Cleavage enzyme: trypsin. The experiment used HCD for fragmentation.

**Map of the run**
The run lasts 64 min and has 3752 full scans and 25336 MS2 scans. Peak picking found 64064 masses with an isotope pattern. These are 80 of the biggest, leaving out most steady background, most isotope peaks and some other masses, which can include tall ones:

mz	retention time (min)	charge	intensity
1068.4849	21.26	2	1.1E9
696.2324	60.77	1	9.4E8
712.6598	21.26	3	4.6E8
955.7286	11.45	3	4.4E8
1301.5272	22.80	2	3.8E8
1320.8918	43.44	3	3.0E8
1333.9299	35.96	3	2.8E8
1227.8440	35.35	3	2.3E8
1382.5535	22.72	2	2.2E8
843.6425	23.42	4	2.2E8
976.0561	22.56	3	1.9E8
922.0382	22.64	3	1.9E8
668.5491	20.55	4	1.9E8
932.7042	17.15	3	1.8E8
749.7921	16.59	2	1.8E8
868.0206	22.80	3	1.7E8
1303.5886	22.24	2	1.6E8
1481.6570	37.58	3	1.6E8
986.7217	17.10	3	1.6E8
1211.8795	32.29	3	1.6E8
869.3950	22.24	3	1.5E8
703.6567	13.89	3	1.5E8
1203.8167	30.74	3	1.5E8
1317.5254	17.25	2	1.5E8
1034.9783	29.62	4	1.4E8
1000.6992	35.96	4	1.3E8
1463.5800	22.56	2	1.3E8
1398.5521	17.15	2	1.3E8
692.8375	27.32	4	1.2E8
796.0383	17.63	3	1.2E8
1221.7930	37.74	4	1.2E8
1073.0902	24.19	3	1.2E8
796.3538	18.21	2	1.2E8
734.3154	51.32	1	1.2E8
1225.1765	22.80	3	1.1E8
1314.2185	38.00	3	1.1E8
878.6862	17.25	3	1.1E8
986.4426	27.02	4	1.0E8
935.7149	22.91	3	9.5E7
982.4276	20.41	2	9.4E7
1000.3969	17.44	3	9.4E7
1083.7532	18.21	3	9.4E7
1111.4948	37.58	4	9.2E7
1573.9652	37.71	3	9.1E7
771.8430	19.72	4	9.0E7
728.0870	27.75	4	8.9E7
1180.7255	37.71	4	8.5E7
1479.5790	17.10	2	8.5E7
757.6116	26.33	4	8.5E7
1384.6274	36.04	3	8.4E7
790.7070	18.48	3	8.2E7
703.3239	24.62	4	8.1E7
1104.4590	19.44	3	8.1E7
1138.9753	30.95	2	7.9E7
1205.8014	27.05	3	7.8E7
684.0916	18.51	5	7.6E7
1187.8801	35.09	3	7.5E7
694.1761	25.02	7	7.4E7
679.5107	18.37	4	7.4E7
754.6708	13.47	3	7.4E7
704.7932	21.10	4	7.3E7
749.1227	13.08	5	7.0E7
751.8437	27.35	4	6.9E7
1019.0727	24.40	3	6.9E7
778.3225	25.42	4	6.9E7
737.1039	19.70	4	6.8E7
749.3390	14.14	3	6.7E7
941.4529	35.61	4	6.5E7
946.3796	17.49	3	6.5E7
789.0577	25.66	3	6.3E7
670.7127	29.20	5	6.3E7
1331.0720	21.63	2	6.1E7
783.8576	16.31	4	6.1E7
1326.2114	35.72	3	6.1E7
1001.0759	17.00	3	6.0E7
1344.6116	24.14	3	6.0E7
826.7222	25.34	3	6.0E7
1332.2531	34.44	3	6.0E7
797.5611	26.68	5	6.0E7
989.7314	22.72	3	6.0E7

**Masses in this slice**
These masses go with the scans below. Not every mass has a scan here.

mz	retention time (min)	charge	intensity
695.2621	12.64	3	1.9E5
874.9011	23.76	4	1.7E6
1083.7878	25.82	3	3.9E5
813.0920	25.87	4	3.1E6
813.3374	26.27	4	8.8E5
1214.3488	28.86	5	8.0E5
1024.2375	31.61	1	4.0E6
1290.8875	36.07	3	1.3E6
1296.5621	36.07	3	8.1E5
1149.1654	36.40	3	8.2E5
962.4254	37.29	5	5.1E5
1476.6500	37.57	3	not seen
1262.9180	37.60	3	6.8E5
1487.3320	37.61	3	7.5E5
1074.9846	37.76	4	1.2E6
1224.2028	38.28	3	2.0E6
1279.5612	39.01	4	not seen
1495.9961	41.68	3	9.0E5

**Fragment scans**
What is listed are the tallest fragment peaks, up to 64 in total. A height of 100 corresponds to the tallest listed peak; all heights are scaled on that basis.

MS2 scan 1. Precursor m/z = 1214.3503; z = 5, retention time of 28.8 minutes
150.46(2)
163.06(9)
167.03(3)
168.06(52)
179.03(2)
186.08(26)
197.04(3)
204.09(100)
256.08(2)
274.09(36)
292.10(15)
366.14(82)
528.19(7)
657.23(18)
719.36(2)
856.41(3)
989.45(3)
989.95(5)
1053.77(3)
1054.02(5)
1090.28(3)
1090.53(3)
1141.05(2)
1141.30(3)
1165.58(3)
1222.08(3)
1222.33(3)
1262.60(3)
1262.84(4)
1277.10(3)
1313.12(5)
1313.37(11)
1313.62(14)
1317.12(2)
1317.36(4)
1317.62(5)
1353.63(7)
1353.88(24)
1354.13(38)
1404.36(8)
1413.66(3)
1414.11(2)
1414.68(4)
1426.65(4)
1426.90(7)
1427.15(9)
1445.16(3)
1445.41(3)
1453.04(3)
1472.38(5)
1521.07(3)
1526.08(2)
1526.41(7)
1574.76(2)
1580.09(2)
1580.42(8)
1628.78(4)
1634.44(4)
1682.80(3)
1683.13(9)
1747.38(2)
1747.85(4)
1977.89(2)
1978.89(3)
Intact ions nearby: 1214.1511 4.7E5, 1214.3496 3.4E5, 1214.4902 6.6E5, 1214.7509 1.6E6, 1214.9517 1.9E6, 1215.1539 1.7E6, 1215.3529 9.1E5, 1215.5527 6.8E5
What each peak is: nothing assigned
Best candidate: no confident match

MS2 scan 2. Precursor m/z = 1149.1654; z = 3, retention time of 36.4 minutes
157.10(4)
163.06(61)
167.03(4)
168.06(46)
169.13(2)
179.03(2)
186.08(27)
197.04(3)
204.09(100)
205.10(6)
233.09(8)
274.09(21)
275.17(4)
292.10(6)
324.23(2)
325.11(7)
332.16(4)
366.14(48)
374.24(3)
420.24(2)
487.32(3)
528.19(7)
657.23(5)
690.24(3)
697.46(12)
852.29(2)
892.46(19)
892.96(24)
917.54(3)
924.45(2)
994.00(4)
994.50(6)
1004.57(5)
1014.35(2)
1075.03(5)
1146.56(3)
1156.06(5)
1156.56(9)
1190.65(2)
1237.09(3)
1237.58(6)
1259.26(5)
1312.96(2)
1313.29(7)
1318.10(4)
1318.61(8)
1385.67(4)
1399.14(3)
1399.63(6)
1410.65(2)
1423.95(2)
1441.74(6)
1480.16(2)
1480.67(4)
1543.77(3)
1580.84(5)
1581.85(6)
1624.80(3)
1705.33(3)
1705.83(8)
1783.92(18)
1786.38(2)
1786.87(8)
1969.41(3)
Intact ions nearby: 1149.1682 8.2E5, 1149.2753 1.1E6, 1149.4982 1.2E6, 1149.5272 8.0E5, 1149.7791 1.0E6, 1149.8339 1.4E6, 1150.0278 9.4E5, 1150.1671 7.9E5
What each peak is: 168.06 (HexNAc-2H2O) | 186.08 (HexNAc-H2O) | 204.09 (HexNAc) | 275.17 (y2) | 324.23 (internal PLL) | 366.14 (HexHexNAc) | 374.24 (y3) | 487.32 (y4) | 528.19 (Hex2HexNAc) | 697.46 (y6) | 892.46 (Y1 2+) | 892.96 (Y1 2+ isotope) | 917.54 (y8) | 994.00 (Y2 2+) | 994.50 (Y2 2+ isotope) | 1004.57 (y9) | 1075.03 (Y3 2+) | 1156.06 (Y4 2+) | 1156.56 (Y4 2+ isotope) | 1190.65 (y10) | 1237.09 (Y5 2+) | 1237.58 (Y5 2+ isotope) | 1580.84 (Y0) | 1581.85 (Y0 isotope) | 1783.92 (Y1)
Best candidate: IYNWSGYPLLVQK, glycosylated (about 1865 Da of glycan, composition uncertain) 0.90

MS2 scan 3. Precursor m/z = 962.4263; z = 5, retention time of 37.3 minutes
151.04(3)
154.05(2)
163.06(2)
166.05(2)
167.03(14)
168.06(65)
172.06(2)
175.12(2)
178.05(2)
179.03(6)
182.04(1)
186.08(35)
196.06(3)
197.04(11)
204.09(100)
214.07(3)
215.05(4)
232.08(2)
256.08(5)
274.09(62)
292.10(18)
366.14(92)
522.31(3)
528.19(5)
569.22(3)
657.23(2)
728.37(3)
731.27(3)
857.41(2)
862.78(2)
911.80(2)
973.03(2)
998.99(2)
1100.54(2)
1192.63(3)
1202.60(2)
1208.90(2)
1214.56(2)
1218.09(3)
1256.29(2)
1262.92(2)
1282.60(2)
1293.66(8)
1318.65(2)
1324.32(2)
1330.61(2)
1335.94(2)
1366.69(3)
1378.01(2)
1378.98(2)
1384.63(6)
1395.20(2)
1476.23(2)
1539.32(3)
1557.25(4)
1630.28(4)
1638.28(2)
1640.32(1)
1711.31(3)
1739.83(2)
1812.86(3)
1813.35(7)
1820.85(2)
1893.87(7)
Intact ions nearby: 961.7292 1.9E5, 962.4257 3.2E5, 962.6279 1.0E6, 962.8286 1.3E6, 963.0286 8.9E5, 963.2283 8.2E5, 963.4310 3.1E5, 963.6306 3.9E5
What each peak is: nothing assigned
Best candidate: no reliable match

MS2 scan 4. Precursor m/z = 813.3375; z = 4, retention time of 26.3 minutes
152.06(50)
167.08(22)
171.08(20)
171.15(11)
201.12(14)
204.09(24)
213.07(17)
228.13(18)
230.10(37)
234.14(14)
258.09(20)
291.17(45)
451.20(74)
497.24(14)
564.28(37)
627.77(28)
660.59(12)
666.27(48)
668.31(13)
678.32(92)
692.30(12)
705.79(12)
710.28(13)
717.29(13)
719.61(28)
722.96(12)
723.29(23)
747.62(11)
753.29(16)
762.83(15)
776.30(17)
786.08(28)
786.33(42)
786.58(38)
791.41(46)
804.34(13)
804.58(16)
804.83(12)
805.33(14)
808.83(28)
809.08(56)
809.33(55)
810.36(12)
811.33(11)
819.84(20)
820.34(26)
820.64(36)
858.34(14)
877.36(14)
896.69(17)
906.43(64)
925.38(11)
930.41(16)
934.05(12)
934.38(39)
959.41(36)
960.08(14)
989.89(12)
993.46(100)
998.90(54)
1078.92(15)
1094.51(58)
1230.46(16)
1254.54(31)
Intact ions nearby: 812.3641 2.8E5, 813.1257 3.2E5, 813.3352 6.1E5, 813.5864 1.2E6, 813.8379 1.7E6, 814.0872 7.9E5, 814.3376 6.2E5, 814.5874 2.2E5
What each peak is: 228.13 (internal IN) | 230.10 (a2) | 234.14 (y2) | 258.09 (b2) | 291.17 (y3) | 451.20 (y4) | 497.24 (y9 2+) | 564.28 (y5) | 627.77 (y11 2+) | 666.27 (b17 3+) | 668.31 (internal PGFTQH) | 678.32 (y6) | 692.30 (y12 2+) | 705.79 (b12 2+) | 719.61 (b18 3+) | 753.29 (b19 3+) | 791.41 (y7) | 808.83 (p-H2O 4+) | 809.08 (p-NH3 4+) | 809.33 (p-NH3 4+ isotope) | 811.33 (b14-NH3 2+) | 819.84 (b14 2+) | 820.34 (b14 2+ isotope) | 820.64 (b21 3+) | 858.34 (b22 3+) | 877.36 (b15 2+) | 906.43 (y8) | 925.38 (b16-H2O 2+) | 934.05 (b24 3+) | 934.38 (b16 2+) | 989.89 (b17-H2O 2+) | 993.46 (y9) | 998.90 (b17 2+) | 1078.92 (b18 2+) | 1094.51 (y10) | 1230.46 (b21 2+) | 1254.54 (y11)
Best candidate: C(cam)PPGFTQHHTSC(cam)IDN(deam)NEC(cam)TSDINLC(cam)GSK 0.80; alternatively C(cam)PPGFTQHHTSC(cam)IDNN(deam)EC(cam)TSDINLC(cam)GSK 0.15
The site of the modification is ambiguous.

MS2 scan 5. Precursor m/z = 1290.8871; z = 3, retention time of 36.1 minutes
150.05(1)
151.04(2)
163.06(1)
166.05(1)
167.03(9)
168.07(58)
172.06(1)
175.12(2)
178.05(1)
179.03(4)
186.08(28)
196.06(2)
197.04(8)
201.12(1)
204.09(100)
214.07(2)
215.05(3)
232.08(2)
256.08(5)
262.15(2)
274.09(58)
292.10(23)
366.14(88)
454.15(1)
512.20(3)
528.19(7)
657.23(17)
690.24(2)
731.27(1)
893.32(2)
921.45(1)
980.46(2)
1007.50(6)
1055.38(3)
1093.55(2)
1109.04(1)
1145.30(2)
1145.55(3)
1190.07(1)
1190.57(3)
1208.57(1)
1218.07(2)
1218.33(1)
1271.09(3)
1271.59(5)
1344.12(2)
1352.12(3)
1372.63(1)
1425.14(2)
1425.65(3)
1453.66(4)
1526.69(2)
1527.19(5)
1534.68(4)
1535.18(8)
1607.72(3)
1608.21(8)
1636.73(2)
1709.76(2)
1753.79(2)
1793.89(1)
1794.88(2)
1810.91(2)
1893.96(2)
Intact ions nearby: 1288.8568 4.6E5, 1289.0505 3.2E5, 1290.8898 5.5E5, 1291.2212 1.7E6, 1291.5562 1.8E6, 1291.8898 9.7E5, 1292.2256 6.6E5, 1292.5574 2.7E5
What each peak is: 168.07 (HexNAc-2H2O) | 175.12 (y1) | 186.08 (HexNAc-H2O) | 201.12 (b2) | 204.09 (HexNAc) | 262.15 (y2) | 274.09 (NeuAc-H2O) | 292.10 (NeuAc) | 366.14 (HexHexNAc) | 512.20 (HexHexNAcFuc) | 528.19 (Hex2HexNAc) | 657.23 (HexHexNAcNeuAc) | 921.45 (b8) | 1007.50 (Y1 2+) | 1109.04 (Y2 2+) | 1190.07 (Y3 2+) | 1190.57 (Y3 2+ isotope) | 1271.09 (Y4 2+) | 1271.59 (Y4 2+ isotope) | 1352.12 (Y5 2+) | 1810.91 (Y0)
Best candidate: LSSLEYLDLSSNN(HexNAc4Hex5Fuc1NeuAc1)LSR 0.90

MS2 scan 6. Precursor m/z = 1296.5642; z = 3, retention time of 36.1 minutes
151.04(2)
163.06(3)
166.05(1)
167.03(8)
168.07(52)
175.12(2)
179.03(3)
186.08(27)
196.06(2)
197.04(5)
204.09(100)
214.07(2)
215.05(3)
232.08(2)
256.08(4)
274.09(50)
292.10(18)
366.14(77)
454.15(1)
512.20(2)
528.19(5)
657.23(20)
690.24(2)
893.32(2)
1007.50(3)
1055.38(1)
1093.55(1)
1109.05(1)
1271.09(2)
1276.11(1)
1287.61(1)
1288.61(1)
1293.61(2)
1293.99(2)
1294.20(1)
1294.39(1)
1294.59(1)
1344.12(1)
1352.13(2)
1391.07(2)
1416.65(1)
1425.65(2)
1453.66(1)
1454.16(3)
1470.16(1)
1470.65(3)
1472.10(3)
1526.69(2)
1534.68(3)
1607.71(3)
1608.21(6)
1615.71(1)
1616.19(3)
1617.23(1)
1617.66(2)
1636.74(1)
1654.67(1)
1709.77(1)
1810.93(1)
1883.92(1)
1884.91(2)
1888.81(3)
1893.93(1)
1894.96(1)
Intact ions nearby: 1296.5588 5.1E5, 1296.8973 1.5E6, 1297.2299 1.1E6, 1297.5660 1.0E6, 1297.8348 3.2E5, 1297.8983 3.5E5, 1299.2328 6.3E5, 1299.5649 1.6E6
What each peak is: nothing assigned
Best candidate: none found

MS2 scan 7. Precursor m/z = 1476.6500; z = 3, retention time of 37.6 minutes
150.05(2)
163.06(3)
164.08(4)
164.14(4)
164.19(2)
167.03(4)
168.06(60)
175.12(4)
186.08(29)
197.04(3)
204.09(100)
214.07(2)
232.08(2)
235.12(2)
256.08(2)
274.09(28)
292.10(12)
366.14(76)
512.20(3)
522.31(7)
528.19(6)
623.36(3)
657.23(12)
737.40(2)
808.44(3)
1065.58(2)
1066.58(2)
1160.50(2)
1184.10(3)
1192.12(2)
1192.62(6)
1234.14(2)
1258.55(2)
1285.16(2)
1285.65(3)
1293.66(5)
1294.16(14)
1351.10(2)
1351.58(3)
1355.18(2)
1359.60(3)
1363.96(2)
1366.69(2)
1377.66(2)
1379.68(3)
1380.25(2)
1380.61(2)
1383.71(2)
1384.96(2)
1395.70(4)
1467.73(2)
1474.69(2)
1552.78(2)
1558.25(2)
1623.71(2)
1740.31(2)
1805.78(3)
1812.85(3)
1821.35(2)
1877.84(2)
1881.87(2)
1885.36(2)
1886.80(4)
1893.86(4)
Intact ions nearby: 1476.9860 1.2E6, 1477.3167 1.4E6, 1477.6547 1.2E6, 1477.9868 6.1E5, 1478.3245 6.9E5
What each peak is: 168.06 (HexNAc-2H2O) | 175.12 (y1) | 186.08 (HexNAc-H2O) | 204.09 (HexNAc) | 235.12 (internal PH) | 274.09 (NeuAc-H2O) | 292.10 (NeuAc) | 366.14 (HexHexNAc) | 512.20 (HexHexNAcFuc) | 522.31 (y4) | 528.19 (Hex2HexNAc) | 623.36 (y5) | 657.23 (HexHexNAcNeuAc) | 737.40 (y6) | 808.44 (y7) | 1065.58 (y10) | 1066.58 (y10 isotope) | 1192.12 (Y0 2+) | 1293.66 (Y1 2+) | 1294.16 (Y1 2+ isotope) | 1366.69 (Y1+Fuc 2+)
Best candidate: LGLSFNSISAVDNGSLANTPHLR with an N-glycan of about 2044 Da, composition not settled, taking the precursor as the M+1 isotope peak 0.90

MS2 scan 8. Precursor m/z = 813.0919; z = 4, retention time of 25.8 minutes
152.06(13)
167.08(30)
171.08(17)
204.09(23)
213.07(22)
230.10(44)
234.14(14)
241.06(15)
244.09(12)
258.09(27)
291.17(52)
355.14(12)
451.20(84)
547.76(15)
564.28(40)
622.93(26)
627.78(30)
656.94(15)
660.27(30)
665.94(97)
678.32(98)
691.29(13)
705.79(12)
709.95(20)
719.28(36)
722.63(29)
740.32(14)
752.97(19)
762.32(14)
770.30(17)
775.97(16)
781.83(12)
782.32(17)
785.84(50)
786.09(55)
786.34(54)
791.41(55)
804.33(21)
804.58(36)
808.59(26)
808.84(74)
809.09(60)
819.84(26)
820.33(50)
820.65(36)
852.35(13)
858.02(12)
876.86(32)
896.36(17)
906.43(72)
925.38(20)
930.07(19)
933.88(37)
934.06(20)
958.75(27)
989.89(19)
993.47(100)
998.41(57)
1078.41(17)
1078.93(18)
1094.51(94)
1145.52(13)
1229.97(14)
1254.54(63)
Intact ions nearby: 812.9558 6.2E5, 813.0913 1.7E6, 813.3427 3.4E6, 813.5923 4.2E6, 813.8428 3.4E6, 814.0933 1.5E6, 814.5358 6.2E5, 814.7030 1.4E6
What each peak is: 230.10 (a2) | 234.14 (y2) | 244.09 (internal NE) | 258.09 (b2) | 291.17 (y3) | 355.14 (b3) | 451.20 (y4) | 547.76 (y10 2+) | 564.28 (y5) | 622.93 (b16 3+) | 627.78 (y11 2+) | 665.94 (b17 3+) | 678.32 (y6) | 705.79 (b12 2+) | 719.28 (b18 3+) | 752.97 (b19 3+) | 791.41 (y7) | 808.59 (p-H2O 4+) | 808.84 (p-NH3 4+) | 809.09 (p-NH3 4+ isotope) | 819.84 (b14 2+) | 858.02 (b22 3+) | 876.86 (b15 2+) | 906.43 (y8) | 933.88 (b16 2+) | 989.89 (b17-NH3 2+) | 993.47 (y9) | 998.41 (b17 2+) | 1078.41 (b18 2+) | 1094.51 (y10) | 1229.97 (b21 2+) | 1254.54 (y11)
Best candidate: C(cam)PPGFTQHHTSC(cam)IDNNEC(cam)TSDINLC(cam)GSK 0.99

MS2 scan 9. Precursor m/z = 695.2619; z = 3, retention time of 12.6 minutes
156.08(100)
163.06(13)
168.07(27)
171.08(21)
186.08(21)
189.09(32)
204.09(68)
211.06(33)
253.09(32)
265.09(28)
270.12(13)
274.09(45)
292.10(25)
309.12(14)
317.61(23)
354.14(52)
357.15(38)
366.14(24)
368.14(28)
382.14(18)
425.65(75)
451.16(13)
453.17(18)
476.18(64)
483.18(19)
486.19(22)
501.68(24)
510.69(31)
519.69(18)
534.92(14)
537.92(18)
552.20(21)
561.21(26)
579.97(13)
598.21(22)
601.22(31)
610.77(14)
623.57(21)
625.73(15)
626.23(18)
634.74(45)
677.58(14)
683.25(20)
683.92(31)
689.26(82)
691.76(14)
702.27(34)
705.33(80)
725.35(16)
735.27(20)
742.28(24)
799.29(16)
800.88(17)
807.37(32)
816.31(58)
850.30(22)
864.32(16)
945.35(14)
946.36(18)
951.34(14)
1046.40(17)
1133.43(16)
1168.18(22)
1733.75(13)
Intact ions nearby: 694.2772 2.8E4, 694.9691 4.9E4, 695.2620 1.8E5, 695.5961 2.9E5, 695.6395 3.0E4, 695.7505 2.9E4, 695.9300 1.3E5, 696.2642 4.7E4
What each peak is: 156.08 (y1) | 189.09 (a2) | 253.09 (y2-NH3) | 270.12 (y2) | 354.14 (b3) | 357.15 (y3) | 368.14 (b6 2+) | 382.14 (internal HED) | 425.65 (b7 2+) | 476.18 (b8 2+) | 483.18 (b4) | 486.19 (y4) | 510.69 (b9-H2O 2+) | 519.69 (b9 2+) | 561.21 (b10-H2O 2+) | 598.21 (b5) | 601.22 (y5) | 625.73 (b11-H2O 2+) | 626.23 (b11-H2O 2+ isotope) | 634.74 (b11 2+) | 689.26 (p-H2O 3+) | 691.76 (b12 2+) | 702.27 (y6) | 735.27 (b6) | 742.28 (b13 2+) | 799.29 (y7-NH3) | 816.31 (y7) | 850.30 (b7) | 864.32 (b15 2+) | 945.35 (y8) | 951.34 (b8) | 1046.40 (y9) | 1133.43 (y10)
Best candidate: DTHEDHDTSTENTDESNH 0.99

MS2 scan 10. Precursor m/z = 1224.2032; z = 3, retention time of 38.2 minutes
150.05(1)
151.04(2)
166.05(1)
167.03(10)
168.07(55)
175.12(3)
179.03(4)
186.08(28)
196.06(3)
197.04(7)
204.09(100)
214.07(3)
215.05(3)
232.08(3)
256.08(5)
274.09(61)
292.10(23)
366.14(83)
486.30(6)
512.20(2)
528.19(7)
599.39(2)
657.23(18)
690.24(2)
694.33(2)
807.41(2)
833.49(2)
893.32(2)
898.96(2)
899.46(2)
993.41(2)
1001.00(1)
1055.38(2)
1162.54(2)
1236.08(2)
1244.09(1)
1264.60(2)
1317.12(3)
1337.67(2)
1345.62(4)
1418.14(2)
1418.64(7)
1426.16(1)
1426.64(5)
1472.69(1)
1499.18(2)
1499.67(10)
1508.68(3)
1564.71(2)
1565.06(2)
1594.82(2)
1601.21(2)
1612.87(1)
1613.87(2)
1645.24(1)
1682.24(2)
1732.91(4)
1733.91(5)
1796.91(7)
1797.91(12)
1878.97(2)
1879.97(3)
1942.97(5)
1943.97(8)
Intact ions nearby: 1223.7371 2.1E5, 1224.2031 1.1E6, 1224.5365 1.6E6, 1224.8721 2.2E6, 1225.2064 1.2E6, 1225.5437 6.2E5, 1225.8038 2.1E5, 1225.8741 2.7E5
What each peak is: 168.07 (HexNAc-2H2O) | 175.12 (y1) | 186.08 (HexNAc-H2O) | 204.09 (HexNAc) | 366.14 (HexHexNAc) | 486.30 (y4) | 512.20 (HexHexNAcFuc) | 528.19 (Hex2HexNAc) | 599.39 (y5) | 833.49 (y7) | 898.96 (Y1 2+) | 899.46 (Y1 2+ isotope) | 1162.54 (Y4 2+) | 1796.91 (Y1) | 1797.91 (Y1 isotope) | 1942.97 (Y1+Fuc) | 1943.97 (Y1+Fuc isotope)
Best candidate: M(ox)IENGSLSFLPTLR plus an N-glycan near 2077 Da; its composition is open 0.90

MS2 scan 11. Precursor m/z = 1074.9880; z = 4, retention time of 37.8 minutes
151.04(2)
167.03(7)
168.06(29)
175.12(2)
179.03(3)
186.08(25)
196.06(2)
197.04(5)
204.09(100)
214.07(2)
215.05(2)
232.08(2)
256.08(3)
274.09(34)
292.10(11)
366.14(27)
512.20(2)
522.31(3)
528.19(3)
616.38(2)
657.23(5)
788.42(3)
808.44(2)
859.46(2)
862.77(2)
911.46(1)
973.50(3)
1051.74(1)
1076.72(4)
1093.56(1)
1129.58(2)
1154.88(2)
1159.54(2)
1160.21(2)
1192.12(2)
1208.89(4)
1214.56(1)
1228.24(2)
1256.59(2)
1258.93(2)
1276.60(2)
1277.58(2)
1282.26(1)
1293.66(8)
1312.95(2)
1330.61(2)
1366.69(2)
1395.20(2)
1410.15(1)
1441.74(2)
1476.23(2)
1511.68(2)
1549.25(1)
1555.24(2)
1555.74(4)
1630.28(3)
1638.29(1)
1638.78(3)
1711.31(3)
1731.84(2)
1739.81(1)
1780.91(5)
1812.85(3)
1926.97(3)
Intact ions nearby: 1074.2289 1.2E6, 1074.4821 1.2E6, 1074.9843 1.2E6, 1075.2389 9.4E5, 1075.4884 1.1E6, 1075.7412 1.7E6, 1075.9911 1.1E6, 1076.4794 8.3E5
What each peak is: nothing assigned
Best candidate: unassigned

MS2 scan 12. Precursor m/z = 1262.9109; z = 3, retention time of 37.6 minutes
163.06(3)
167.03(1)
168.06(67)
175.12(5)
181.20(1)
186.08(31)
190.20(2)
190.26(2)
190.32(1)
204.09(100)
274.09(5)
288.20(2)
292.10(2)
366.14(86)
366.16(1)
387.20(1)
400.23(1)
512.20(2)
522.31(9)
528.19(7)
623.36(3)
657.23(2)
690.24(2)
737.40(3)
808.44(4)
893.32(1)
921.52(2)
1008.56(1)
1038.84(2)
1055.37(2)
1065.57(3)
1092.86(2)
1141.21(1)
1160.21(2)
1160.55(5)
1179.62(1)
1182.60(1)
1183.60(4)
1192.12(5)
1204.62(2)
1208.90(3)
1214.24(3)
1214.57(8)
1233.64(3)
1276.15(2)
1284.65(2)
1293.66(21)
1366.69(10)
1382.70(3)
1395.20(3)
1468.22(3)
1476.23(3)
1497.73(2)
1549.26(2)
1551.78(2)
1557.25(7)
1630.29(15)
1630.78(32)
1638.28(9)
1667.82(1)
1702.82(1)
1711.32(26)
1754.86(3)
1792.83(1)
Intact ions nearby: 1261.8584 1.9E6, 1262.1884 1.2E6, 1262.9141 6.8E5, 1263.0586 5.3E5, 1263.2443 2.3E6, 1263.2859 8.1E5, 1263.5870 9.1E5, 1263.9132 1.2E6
What each peak is: 168.06 (HexNAc-2H2O) | 175.12 (y1) | 186.08 (HexNAc-H2O) | 204.09 (HexNAc) | 288.20 (y2) | 366.14 (HexHexNAc) | 512.20 (HexHexNAcFuc) | 522.31 (y4) | 528.19 (Hex2HexNAc) | 623.36 (y5) | 737.40 (y6) | 808.44 (y7) | 921.52 (y8) | 1008.56 (y9) | 1065.57 (y10) | 1179.62 (y11) | 1192.12 (Y0 2+) | 1204.62 (b12) | 1293.66 (Y1 2+) | 1366.69 (Y1+Fuc 2+) | 1395.20 (Y2 2+) | 1468.22 (Y2+Fuc 2+) | 1476.23 (Y3 2+) | 1551.78 (y15) | 1557.25 (Y4 2+) | 1638.28 (Y5 2+)
Best candidate: LGLSFNSISAVDNGSLANTPHLR with an N-glycan of about 1403 Da, composition not settled 0.90

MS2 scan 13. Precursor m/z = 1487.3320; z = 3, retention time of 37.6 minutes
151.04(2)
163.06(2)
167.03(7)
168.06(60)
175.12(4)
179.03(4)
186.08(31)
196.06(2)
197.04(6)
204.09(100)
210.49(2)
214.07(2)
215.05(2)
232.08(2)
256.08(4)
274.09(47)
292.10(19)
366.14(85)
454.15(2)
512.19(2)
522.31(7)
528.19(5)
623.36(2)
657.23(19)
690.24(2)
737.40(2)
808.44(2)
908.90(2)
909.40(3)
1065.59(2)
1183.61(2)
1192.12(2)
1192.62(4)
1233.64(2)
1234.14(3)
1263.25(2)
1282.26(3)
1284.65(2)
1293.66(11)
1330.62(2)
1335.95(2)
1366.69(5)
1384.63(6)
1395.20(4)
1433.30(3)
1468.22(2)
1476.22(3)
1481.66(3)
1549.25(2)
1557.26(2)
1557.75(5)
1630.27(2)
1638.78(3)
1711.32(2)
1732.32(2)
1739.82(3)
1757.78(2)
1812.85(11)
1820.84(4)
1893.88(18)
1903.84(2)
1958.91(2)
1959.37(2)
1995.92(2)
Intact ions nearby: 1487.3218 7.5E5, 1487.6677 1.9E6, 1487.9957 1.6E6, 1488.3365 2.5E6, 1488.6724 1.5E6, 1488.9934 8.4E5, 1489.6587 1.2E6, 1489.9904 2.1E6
What each peak is: 168.06 (HexNAc-2H2O) | 175.12 (y1) | 186.08 (HexNAc-H2O) | 204.09 (HexNAc) | 366.14 (HexHexNAc) | 512.19 (HexHexNAcFuc) | 522.31 (y4) | 528.19 (Hex2HexNAc) | 623.36 (y5) | 737.40 (y6) | 808.44 (y7) | 1192.12 (Y0 2+) | 1192.62 (Y0 2+ isotope) | 1293.66 (Y1 2+) | 1366.69 (Y1+Fuc 2+) | 1395.20 (Y2 2+) | 1468.22 (Y2+Fuc 2+) | 1476.22 (Y3 2+) | 1557.26 (Y4 2+) | 1557.75 (Y4 2+ isotope)
Best candidate: LGLSFNSISAVDNGSLANTPHLR carrying about 2077 Da of N-glycan of unsettled composition 0.90

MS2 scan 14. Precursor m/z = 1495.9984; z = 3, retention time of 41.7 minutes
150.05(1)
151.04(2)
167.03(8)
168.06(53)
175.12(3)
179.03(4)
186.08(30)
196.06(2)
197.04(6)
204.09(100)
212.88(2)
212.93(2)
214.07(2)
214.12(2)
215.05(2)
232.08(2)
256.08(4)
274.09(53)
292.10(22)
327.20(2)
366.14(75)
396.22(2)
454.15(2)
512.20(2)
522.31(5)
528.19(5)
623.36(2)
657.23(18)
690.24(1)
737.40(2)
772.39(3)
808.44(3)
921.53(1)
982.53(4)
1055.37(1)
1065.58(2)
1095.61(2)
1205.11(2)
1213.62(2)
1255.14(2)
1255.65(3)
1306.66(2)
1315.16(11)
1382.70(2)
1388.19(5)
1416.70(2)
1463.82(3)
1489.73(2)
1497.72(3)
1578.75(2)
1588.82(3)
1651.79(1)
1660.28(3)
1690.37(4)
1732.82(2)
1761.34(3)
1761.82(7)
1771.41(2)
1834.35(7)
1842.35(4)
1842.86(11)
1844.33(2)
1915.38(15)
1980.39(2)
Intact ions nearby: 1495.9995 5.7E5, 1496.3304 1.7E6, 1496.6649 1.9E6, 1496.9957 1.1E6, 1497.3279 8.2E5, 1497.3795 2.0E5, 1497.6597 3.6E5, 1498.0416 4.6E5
What each peak is: nothing assigned
Best candidate: no confident match

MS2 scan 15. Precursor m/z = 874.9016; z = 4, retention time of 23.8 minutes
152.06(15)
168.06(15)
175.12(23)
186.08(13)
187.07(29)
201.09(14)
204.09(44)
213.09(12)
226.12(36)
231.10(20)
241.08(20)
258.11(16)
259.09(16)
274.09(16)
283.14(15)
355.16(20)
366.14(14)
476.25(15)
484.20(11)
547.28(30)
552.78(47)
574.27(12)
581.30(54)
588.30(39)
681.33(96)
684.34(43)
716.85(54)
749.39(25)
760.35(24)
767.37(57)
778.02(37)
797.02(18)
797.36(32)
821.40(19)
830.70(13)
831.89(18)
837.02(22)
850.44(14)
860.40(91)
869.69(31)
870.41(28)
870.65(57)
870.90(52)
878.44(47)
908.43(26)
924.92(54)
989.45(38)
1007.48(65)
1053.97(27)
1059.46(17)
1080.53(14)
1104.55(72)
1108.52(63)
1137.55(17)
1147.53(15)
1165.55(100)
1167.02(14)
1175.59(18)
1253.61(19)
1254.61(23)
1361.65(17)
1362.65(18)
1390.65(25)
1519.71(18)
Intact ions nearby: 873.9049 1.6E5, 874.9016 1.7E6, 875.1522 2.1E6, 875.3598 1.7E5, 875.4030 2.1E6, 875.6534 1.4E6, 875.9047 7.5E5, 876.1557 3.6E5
What each peak is: 175.12 (y1) | 187.07 (internal EG) | 201.09 (internal AE) | 213.09 (internal ET-H2O) | 226.12 (internal PQ) | 231.10 (internal ET) | 241.08 (internal EE-H2O) | 258.11 (internal QE) | 259.09 (internal EE) | 283.14 (internal GPQ) | 355.16 (internal PQE) | 476.25 (y4) | 484.20 (internal PQEE) | 547.28 (y5) | 552.78 (y10 2+) | 574.27 (b11-H2O 2+) | 581.30 (b5) | 588.30 (y11 2+) | 681.33 (y13 2+) | 684.34 (y6) | 716.85 (y14 2+) | 749.39 (b7) | 760.35 (b14 2+) | 767.37 (y15 2+) | 778.02 (y22 3+) | 797.02 (y23 3+) | 797.36 (y23 3+ isotope) | 821.40 (y7) | 830.70 (y24 3+) | 831.89 (y16 2+) | 850.44 (a8) | 860.40 (y17 2+) | 870.65 (p-NH3 4+) | 870.90 (p-NH3 4+ isotope) | 878.44 (b8) | 908.43 (y8) | 924.92 (y18 2+) | 989.45 (y19 2+) | 1007.48 (b9) | 1053.97 (y20 2+) | 1059.46 (b20-H2O 2+) | 1080.53 (a10) | 1104.55 (y10) | 1108.52 (b10) | 1137.55 (a11) | 1147.53 (b11-H2O) | 1165.55 (b11) | 1175.59 (y11) | 1361.65 (y13) | 1362.65 (a13) | 1390.65 (b13) | 1519.71 (b14)
Best candidate: (pyro)-QIAERPAEETGPQEEEGETAGEAPVSHHAATER 0.99

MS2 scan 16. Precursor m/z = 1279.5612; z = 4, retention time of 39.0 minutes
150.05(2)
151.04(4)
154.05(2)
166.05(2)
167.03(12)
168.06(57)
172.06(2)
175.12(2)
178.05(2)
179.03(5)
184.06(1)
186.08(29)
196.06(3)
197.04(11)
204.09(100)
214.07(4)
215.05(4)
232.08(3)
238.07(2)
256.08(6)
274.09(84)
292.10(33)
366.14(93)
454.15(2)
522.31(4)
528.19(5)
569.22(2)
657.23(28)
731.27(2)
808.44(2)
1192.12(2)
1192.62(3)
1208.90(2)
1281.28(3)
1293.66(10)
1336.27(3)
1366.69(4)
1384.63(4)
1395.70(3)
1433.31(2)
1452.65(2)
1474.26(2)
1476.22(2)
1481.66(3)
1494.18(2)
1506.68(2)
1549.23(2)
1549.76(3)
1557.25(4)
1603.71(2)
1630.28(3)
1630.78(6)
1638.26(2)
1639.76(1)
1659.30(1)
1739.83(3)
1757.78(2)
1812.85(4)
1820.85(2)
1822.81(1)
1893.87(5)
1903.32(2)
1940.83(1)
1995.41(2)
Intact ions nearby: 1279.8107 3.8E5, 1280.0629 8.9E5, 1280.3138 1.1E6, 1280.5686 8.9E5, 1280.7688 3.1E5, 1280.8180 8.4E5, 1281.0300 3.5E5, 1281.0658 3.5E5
What each peak is: nothing assigned
Best candidate: none found

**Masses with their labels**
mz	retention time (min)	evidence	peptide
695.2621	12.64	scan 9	DTHEDHDTSTENTDESNH
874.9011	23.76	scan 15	(pyro)-QIAERPAEETGPQEEEGETAGEAPVSHHAATER
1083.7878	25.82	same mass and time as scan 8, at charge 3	C(cam)PPGFTQHHTSC(cam)IDNNEC(cam)TSDINLC(cam)GSK
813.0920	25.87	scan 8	C(cam)PPGFTQHHTSC(cam)IDNNEC(cam)TSDINLC(cam)GSK
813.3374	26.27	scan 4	C(cam)PPGFTQHHTSC(cam)IDN(deam)NEC(cam)TSDINLC(cam)GSK (site uncertain)
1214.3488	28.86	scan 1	unlabelled
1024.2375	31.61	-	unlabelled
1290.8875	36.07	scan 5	LSSLEYLDLSSNN(HexNAc4Hex5Fuc1NeuAc1)LSR
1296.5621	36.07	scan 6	unlabelled
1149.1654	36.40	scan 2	IYNWSGYPLLVQK plus an N-glycan near 1865 Da; its composition is open
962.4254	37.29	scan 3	unlabelled
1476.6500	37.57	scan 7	LGLSFNSISAVDNGSLANTPHLR carrying about 2044 Da of N-glycan of unsettled composition, taking the precursor as the M+1 isotope peak
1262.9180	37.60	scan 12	LGLSFNSISAVDNGSLANTPHLR, glycosylated (about 1403 Da of glycan, composition uncertain)
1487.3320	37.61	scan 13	LGLSFNSISAVDNGSLANTPHLR, glycosylated (about 2077 Da of glycan, composition uncertain)
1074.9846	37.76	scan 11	unlabelled
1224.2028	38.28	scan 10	M(ox)IENGSLSFLPTLR plus an N-glycan near 2077 Da; its composition is open
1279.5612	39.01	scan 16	unlabelled
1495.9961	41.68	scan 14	unlabelled